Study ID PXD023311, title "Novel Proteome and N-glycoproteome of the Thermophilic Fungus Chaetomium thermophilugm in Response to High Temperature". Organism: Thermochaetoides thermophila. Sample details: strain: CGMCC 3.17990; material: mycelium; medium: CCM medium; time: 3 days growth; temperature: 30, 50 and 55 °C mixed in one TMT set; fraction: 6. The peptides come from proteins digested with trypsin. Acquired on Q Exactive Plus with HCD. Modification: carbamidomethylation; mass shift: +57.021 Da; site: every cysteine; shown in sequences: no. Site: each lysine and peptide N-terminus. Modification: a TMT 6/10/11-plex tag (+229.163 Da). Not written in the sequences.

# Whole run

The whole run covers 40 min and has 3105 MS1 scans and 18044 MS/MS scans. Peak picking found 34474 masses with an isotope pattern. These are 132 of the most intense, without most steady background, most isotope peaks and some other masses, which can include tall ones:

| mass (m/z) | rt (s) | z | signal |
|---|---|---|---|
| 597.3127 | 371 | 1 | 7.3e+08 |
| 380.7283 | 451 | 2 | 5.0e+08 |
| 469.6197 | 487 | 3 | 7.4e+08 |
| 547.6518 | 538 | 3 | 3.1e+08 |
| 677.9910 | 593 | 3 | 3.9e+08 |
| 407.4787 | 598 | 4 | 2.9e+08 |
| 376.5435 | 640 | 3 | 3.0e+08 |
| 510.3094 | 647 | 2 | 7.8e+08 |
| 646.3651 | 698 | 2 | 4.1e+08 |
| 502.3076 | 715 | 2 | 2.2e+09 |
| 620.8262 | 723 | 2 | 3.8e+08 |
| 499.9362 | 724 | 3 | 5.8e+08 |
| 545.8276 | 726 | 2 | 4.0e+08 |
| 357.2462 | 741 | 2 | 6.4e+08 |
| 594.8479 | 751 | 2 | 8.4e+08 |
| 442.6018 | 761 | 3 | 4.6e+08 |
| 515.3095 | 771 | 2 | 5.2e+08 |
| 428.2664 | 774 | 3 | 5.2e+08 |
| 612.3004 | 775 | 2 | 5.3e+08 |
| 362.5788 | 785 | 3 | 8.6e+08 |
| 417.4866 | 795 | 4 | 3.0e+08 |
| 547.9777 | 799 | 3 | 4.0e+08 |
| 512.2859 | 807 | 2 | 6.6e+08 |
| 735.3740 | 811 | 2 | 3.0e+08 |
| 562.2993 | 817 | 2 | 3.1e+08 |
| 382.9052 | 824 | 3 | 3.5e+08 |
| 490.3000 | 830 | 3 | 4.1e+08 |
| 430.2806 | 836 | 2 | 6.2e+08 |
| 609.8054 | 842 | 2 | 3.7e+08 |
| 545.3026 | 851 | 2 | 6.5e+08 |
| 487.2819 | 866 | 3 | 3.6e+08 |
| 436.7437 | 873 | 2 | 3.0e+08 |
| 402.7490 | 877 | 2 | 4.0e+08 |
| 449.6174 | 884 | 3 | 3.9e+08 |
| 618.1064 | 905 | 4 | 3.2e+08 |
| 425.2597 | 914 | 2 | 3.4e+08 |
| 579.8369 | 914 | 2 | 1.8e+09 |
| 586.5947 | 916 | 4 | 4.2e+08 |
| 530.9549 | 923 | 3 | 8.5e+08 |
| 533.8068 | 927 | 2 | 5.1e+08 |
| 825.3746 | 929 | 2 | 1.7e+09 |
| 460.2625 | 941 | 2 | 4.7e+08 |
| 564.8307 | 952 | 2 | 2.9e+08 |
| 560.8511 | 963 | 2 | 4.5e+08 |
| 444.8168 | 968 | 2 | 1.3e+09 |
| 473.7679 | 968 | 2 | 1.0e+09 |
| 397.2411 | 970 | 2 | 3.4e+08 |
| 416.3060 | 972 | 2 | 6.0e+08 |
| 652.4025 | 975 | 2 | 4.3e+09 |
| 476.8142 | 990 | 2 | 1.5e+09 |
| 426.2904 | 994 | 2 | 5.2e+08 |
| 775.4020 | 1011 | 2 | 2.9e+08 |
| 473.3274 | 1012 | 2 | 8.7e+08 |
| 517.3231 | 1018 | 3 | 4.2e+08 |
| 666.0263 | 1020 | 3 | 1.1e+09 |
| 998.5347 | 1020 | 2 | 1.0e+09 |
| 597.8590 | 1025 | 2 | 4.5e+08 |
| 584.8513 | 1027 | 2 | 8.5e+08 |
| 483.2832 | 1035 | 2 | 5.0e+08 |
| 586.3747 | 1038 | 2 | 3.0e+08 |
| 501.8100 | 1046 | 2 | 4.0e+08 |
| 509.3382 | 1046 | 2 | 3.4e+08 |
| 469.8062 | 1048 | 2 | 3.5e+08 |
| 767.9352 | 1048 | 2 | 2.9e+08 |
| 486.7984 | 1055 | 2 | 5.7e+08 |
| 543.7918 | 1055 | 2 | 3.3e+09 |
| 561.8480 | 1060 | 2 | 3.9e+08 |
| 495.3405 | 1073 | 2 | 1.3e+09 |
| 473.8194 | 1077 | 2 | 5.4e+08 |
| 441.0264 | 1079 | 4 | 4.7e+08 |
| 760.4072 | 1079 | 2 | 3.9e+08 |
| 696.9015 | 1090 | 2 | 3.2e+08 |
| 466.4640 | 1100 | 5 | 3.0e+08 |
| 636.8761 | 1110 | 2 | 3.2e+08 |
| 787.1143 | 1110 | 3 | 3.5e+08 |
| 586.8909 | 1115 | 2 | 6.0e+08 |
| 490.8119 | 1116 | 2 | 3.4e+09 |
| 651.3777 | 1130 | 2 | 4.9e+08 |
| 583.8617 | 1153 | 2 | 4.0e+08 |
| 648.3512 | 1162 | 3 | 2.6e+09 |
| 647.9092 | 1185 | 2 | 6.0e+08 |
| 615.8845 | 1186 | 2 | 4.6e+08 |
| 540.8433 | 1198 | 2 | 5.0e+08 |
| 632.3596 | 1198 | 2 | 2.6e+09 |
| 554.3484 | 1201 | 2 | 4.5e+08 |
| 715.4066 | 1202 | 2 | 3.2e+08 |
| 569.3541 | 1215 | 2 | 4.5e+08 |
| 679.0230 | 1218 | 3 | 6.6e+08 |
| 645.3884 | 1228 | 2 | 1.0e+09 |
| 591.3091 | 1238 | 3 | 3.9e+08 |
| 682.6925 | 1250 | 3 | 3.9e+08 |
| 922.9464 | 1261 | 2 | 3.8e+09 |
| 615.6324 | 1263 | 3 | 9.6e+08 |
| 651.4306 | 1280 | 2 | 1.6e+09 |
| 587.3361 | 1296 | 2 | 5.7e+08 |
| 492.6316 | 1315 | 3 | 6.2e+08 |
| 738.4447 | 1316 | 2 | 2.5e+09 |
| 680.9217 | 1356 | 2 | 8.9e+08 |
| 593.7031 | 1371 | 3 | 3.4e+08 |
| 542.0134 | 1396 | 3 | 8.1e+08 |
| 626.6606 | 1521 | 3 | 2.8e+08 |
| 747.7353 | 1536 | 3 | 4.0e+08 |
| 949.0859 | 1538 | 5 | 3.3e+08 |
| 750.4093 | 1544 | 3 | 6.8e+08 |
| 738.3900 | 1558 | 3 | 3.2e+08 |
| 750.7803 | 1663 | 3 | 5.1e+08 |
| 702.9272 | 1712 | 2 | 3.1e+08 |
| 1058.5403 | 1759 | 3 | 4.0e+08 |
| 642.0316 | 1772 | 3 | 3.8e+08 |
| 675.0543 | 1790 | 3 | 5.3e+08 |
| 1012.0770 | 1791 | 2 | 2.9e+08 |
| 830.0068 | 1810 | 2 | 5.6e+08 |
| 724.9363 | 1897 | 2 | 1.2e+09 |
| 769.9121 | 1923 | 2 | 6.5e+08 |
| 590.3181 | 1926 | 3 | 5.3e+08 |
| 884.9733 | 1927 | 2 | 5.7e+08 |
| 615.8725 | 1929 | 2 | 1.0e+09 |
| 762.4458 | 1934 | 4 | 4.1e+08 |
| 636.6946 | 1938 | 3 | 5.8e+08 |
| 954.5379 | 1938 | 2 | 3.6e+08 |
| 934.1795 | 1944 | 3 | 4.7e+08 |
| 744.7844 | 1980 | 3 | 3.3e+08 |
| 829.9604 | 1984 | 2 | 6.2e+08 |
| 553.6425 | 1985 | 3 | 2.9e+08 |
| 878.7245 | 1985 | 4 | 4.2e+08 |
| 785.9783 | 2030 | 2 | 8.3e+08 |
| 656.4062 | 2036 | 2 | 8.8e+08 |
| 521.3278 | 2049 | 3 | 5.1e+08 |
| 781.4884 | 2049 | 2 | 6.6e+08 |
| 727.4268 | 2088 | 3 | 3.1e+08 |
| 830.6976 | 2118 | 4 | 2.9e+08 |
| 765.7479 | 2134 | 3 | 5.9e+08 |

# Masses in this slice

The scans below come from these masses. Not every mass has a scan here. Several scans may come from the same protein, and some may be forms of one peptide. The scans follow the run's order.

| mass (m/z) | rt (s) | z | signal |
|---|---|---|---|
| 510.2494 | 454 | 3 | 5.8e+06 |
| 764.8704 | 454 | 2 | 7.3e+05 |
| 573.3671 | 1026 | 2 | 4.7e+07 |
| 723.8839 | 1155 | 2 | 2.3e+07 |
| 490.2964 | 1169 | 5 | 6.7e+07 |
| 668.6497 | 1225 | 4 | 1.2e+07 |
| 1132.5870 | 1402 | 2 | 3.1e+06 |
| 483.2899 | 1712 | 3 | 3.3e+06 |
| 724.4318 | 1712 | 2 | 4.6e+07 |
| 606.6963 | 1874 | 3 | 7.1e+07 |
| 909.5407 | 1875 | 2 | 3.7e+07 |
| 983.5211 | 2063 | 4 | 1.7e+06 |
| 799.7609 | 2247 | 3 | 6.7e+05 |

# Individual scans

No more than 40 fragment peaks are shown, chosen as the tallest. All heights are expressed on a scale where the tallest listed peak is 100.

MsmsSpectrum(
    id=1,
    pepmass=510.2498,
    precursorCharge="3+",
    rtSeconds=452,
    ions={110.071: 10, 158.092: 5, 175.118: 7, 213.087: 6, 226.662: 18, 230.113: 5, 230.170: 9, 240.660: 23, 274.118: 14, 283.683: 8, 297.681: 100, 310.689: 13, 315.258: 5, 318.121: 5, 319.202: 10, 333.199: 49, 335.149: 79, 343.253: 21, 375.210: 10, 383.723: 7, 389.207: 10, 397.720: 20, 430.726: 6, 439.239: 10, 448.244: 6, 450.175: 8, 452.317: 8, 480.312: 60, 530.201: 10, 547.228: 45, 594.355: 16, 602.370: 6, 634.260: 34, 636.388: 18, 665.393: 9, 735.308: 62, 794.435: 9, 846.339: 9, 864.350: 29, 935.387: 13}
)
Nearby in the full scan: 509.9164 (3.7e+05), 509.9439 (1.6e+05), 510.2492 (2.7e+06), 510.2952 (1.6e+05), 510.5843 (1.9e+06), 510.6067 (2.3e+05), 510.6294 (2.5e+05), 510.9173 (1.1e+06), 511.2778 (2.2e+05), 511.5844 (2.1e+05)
Ions assigned: 297.681 [b3++]; 335.149 [y2]; 735.308 [y6]; 480.312 [b2]; 333.199 [b4++]; 547.228 [y4]; 634.260 [y5]; 864.350 [y7]; 240.660 [b2++]; 343.253 [b1]; 397.720 [b5++]; 594.355 [b3]; 274.118 [y4++]; 935.387 [y8]; 439.239 [b6-H2O++]; 389.207 [b5-NH3++]; 110.071 [imm H]; 530.201 [y4-NH3]; 846.339 [y7-H2O]; 665.393 [b4]; 230.170 [intact tag]; 794.435 [b5]; 450.175 [y3]; 452.317 [a2]; 175.118 [y1]; 213.087 [int. PD]; 448.244 [b6++]; 315.258 [a1]; 158.092 [y1-NH3]; 318.121 [y2-NH3]
Possible sequences:
  LHNAETSPDCR (secure)

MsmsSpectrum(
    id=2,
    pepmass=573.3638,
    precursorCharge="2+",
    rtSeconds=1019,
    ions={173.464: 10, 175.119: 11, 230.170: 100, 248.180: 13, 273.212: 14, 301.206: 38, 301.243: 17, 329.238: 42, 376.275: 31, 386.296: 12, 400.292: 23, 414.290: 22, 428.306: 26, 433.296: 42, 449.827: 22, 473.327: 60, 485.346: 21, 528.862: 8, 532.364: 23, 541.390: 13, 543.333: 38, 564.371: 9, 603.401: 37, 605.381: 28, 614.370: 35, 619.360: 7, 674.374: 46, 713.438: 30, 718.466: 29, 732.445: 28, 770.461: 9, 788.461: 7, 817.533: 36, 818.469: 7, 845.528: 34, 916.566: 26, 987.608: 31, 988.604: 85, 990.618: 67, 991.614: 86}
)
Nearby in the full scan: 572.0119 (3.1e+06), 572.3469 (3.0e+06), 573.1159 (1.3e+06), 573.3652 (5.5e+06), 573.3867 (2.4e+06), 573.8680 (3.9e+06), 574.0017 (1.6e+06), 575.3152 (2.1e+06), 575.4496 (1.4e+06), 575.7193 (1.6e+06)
Ions assigned: 230.170 [intact tag]; 433.296 [y2]; 301.206 [b1]; 543.333 [b3]; 603.401 [y4]; 614.370 [b4]; 845.528 [y6]; 376.275 [y1]; 713.438 [b5]; 732.445 [y5]; 532.364 [y3]; 414.290 [b2]; 273.212 [a1]; 386.296 [a2]; 770.461 [b6]
Possible sequences:
  ALEAVGK (probable)
Looks chimeric with: VVIGTAK/2 at m/z 573.39, with 428.306 [b2]; 541.390 [b3]; 605.381 [y4]; 718.466 [y5]; 817.533 [y6]

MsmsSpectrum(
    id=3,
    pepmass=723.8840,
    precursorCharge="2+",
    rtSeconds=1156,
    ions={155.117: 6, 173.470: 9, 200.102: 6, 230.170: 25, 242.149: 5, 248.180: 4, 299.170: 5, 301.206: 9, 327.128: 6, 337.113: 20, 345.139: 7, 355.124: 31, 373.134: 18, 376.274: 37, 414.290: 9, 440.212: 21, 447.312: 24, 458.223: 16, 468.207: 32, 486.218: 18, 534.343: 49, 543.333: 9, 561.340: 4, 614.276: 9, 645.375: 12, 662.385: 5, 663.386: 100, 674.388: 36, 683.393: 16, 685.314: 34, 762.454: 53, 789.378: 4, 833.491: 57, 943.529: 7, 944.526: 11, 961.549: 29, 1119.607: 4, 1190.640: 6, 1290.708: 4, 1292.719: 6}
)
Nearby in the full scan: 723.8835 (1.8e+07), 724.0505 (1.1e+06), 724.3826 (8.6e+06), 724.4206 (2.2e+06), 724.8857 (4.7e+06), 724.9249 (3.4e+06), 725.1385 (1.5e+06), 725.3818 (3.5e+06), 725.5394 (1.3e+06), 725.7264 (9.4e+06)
Ions assigned: none
Possible sequences: unidentified

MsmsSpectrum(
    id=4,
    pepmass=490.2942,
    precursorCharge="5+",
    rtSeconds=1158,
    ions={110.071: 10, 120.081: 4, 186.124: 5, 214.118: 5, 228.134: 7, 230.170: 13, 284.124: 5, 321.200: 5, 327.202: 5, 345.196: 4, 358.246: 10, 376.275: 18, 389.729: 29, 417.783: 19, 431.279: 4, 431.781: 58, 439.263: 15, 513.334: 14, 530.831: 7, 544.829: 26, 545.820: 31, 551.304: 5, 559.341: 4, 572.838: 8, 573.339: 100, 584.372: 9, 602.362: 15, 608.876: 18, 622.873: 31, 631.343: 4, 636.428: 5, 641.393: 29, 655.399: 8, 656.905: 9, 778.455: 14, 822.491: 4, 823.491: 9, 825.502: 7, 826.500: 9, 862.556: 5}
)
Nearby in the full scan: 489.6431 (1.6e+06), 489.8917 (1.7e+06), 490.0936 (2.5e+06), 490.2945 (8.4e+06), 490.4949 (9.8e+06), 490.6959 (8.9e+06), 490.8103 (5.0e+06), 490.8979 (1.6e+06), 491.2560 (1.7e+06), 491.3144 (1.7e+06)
Ions assigned: 573.339 [b7++]; 431.781 [b4++]; 622.873 [b8++]; 545.820 [y8++]; 389.729 [y5++]; 641.393 [y4]; 544.829 [b6++]; 376.275 [y1]; 602.362 [y9++]; 439.263 [y6++]; 513.334 [y2]; 778.455 [y5]; 230.170 [intact tag]; 110.071 [imm H]; 358.246 [b3++]; 826.500 [b12-H2O++]; 584.372 [y3]; 228.134 [int. IN]; 214.118 [int. NV]; 862.556 [b4]; 284.124 [int. PEG]; 186.124 [int. NV-CO]; 321.200 [y4++]; 327.202 [int. VIN]; 120.081 [imm F]
Possible sequences:
  KAGFPEGVINVVHGAHK (secure)

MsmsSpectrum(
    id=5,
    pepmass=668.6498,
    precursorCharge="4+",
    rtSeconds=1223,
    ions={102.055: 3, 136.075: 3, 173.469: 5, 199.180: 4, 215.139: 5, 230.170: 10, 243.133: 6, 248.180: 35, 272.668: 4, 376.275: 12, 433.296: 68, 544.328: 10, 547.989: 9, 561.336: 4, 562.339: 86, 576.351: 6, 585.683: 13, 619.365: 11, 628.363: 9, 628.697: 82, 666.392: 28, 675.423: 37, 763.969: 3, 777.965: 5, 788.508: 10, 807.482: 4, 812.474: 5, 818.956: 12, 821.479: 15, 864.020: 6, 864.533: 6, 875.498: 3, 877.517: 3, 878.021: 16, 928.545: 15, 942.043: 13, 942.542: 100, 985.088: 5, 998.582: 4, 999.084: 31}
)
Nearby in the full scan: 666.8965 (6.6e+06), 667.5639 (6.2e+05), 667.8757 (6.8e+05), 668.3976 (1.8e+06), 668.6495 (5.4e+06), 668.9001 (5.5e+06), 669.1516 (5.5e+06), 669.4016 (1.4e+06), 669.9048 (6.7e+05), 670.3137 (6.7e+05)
Ions assigned: none
Possible sequences: no reliable match

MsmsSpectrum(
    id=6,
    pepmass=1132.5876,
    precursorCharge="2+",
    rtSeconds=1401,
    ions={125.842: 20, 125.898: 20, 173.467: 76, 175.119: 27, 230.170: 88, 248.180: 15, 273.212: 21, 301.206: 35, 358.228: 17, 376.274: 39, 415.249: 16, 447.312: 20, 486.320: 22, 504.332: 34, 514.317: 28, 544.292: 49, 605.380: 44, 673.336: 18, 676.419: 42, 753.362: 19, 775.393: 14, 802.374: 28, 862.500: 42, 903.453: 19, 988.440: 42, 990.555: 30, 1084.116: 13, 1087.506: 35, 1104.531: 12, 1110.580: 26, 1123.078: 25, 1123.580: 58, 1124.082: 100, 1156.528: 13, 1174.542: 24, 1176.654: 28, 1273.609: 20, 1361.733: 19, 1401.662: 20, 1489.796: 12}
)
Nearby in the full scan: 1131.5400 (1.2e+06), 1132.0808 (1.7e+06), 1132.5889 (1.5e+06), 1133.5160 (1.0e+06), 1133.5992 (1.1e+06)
Ions assigned: 1124.082 [precursor-NH3++]; 230.170 [intact tag]; 1123.580 [precursor-H2O++]; 301.206 [b1]; 1087.506 [b10-NH3]; 514.317 [b4]; 175.119 [y1]; 1174.542 [b11-NH3]; 486.320 [a4]; 273.212 [a1]; 903.453 [b7]; 1361.733 [y14]; 358.228 [b2]; 415.249 [b3]; 775.393 [b6]; 1489.796 [y15]; 1104.531 [b10]
Possible sequences:
  AGGVTCQGGSSSNLTSLVIAR (probable)
Looks chimeric with: AGADEEGEVSVQWATGAK/2 at m/z 1132.08, with 376.274 [y1]; 447.312 [y2]; 504.332 [y3]; 544.292 [b4]; 605.380 [y4]; 673.336 [b5]; 676.419 [y5]; 802.374 [b6]; 862.500 [y6]; 988.440 [b8]; 990.555 [y7]; 1176.654 [y9]; 1273.609 [b11]; 1401.662 [b12]

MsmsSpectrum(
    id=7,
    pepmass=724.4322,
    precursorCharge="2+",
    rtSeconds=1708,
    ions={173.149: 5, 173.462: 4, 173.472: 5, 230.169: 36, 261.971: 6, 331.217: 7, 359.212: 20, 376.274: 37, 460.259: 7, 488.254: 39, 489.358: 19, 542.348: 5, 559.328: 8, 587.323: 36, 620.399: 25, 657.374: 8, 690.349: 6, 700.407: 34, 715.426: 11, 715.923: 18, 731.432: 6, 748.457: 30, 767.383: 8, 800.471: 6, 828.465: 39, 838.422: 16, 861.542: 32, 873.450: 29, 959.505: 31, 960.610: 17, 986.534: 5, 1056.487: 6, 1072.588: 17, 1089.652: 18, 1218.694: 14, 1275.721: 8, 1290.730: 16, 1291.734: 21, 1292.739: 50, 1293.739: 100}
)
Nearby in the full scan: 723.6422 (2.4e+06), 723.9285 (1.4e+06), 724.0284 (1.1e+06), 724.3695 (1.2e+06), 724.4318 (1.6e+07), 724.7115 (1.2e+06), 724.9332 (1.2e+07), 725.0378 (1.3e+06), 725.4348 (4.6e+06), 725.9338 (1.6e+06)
Ions assigned: 828.465 [b5]; 488.254 [b2]; 376.274 [y1]; 230.169 [intact tag]; 587.323 [b3]; 700.407 [b4]; 861.542 [y5]; 959.505 [b6]; 748.457 [y4]; 620.399 [y3]; 359.212 [b1]; 489.358 [y2]; 1089.652 [y7]; 715.923 [precursor-NH3++]; 1072.588 [b7]; 960.610 [y6]; 715.426 [precursor-H2O++]; 559.328 [a3]; 331.217 [a1]; 460.259 [a2]; 731.432 [y4-NH3]; 800.471 [a5]
Possible sequences:
  EEVLQMLK (secure)

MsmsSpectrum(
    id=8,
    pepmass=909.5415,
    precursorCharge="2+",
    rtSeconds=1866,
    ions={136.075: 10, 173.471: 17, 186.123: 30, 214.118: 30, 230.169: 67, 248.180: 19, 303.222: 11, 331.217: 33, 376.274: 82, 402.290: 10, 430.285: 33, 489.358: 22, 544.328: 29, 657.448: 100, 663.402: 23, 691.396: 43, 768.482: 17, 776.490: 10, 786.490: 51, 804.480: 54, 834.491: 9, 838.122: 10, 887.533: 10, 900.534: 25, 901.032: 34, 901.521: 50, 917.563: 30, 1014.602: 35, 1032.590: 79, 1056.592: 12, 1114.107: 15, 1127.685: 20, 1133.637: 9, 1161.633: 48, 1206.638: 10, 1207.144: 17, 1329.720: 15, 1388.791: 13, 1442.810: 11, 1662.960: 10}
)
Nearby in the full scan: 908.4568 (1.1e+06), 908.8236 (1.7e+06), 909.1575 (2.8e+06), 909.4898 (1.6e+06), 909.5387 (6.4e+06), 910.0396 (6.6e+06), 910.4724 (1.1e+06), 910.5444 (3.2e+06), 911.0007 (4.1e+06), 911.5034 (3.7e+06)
Ions assigned: 657.448 [y4]; 376.274 [y1]; 1032.590 [b7]; 230.169 [intact tag]; 804.480 [b5]; 786.490 [y5]; 901.521 [y6]; 1161.633 [b8]; 691.396 [b4]; 1014.602 [y7]; 901.032 [precursor-NH3++]; 331.217 [b1]; 430.285 [b2]; 214.118 [int. VN]; 186.123 [int. VN-CO]; 917.563 [b6]; 544.328 [b3]; 900.534 [precursor-H2O++]; 663.402 [a4]; 489.358 [y2]; 1127.685 [y8]; 768.482 [y5-H2O]; 1329.720 [b10]; 1388.791 [y10]; 1442.810 [b11]; 303.222 [a1]; 402.290 [a2]; 776.490 [a5]; 1133.637 [a8]
Possible sequences:
  TVNFLLDEPAIK (secure)

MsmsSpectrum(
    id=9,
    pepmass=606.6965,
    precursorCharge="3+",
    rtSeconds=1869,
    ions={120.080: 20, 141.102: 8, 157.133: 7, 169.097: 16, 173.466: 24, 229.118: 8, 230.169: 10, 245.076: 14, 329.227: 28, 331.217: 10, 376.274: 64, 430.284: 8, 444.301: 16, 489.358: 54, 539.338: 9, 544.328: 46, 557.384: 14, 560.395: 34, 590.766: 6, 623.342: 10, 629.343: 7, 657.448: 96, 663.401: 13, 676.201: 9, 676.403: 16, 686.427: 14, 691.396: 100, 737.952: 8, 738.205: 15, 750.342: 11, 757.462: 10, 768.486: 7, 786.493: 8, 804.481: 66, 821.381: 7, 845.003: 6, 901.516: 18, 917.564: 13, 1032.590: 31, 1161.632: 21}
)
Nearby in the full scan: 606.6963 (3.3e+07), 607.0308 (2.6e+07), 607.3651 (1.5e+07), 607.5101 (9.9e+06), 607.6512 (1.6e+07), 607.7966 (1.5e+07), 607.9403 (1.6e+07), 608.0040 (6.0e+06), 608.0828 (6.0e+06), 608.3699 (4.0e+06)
The same neutral mass as scan 8, in a different charge state and at about the same time. Shared peaks include that scan's b6, b7, b8, y1, y2, y4, y5 and y6.
Ions assigned: 691.396 [b4]; 657.448 [y4]; 804.481 [b5]; 376.274 [y1]; 489.358 [y2]; 544.328 [b3]; 560.395 [y3]; 1032.590 [b7]; 329.227 [y4++]; 1161.632 [b8]; 120.080 [imm F]; 901.516 [y6]; 169.097 [int. PA]; 245.076 [int. DE]; 663.401 [a4]; 917.564 [b6]; 230.169 [intact tag]; 331.217 [b1]; 141.102 [int. PA-CO]; 430.284 [b2]; 786.493 [y5]; 229.118 [int. LD]; 768.486 [y5-H2O]
Possible sequences:
  TVNFLLDEPAIK (secure)

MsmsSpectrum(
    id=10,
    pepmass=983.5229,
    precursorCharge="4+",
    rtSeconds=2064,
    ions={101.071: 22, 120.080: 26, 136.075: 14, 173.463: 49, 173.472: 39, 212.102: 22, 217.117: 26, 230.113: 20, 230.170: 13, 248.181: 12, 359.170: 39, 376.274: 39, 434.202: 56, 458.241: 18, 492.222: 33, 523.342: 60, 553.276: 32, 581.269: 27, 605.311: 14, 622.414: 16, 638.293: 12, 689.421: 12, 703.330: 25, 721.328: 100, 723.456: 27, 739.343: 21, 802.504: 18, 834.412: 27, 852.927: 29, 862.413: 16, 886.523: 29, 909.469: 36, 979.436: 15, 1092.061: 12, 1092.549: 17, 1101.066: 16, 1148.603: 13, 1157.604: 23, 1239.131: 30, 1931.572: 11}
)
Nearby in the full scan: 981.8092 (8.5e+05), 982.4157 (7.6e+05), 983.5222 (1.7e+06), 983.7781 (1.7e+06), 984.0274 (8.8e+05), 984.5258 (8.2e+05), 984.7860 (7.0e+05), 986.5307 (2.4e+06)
Ions assigned: 523.342 [y2]; 376.274 [y1]; 909.469 [b15++]; 1239.131 [b21++]; 852.927 [b14++]; 886.523 [y5]; 723.456 [y4]; 120.080 [imm F]; 1157.604 [b20++]; 101.071 [imm Q]; 1092.549 [b19-NH3++]; 622.414 [y3]; 1101.066 [b19++]; 136.075 [imm Y]; 230.170 [intact tag]; 1148.603 [b20-H2O++]; 1092.061 [b19-H2O++]
Possible sequences:
  RNDFEGGTVQGSINLPAQSLYPTIASVYTVFK (probable)

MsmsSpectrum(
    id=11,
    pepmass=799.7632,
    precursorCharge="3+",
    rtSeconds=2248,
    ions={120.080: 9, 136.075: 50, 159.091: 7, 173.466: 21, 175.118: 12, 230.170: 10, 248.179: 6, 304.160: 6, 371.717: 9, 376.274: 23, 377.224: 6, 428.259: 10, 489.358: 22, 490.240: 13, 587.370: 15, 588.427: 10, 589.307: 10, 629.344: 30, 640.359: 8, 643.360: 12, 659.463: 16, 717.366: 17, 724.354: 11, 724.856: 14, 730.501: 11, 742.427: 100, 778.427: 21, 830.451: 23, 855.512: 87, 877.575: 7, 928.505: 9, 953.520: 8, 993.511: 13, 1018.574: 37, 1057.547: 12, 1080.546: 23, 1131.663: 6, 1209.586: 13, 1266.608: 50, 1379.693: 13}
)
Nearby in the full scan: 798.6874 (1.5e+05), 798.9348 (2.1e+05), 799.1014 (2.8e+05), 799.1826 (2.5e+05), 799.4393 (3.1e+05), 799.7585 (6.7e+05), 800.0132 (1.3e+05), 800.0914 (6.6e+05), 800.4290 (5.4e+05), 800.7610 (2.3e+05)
Ions assigned: 742.427 [b5]; 855.512 [b6]; 1266.608 [y10]; 136.075 [imm Y]; 1018.574 [b7]; 629.344 [b4]; 1080.546 [y8]; 830.451 [y6]; 717.366 [y5]; 1209.586 [y9]; 993.511 [y7]; 1379.693 [y11]; 490.240 [y3]; 175.118 [y1]; 589.307 [y4]; 230.170 [intact tag]; 159.091 [imm W]; 1131.663 [b8]; 304.160 [y2]
Possible sequences:
  AQAELLYLGESYLQVWER (probable)
Looks chimeric with: DQVAVWEFNEAFAAVIK/3 at m/z 799.10, with 376.274 [y1]; 489.358 [y2]; 588.427 [y3]; 643.360 [b4]; 659.463 [y4]; 730.501 [y5]; 877.575 [y6]; 928.505 [b6]; 1057.547 [b7]

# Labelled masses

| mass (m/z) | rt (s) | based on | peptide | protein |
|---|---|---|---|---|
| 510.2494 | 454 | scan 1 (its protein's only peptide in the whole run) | LHNAETSPDCR | Amidohydrolase 3 domain-containing protein (G0SC11) (rests on one peptide) |
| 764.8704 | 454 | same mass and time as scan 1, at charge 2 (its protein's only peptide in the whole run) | LHNAETSPDCR | Amidohydrolase 3 domain-containing protein (G0SC11) (rests on one peptide) |
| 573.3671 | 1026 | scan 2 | ALEAVGK | Glutamate decarboxylase-like protein (G0S2G7) |
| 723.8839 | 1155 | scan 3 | no label | - |
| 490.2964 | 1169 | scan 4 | KAGFPEGVINVVHGAHK | methylmalonate-semialdehyde dehydrogenase (CoA acylating) (G0SBH5) |
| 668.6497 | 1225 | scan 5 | no label | - |
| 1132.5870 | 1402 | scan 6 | AGGVTCQGGSSSNLTSLVIAR | Glutamate decarboxylase-like protein (G0S2G7) |
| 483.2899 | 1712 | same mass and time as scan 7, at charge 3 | EEVLQMLK | Rhodanese-like domain-containing protein (G0SEK7) |
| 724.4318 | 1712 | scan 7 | EEVLQMLK | Rhodanese-like domain-containing protein (G0SEK7) |
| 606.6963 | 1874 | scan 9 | TVNFLLDEPAIK | methylmalonate-semialdehyde dehydrogenase (CoA acylating) (G0SBH5) |
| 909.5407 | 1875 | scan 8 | TVNFLLDEPAIK | methylmalonate-semialdehyde dehydrogenase (CoA acylating) (G0SBH5) |
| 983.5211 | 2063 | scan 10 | RNDFEGGTVQGSINLPAQSLYPTIASVYTVFK | Rhodanese-like domain-containing protein (G0SEK7) |
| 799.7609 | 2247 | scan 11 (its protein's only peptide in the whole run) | AQAELLYLGESYLQVWER | Ubiquitin thiolesterase-like protein (G0SG97) (rests on one peptide) |

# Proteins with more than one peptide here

- Scans 2 and 6: 2 peptides of Glutamate decarboxylase-like protein (CTHT_0017170, G0S2G7, Chaetomium thermophilum). These scans cover residues 151-171 and 505-511 of its 514 residues.
- Scans 4, 8 and 9: 2 peptides of methylmalonate-semialdehyde dehydrogenase (CoA acylating) (CTHT_0053600, G0SBH5, Chaetomium thermophilum). These scans cover residues 280-308 of its 589 residues.
- Scans 7 and 10: 2 peptides of Rhodanese-like domain-containing protein (CTHT_0064090, G0SEK7, Chaetomium thermophilum). These scans cover residues 38-45 and 61-92 of its 167 residues.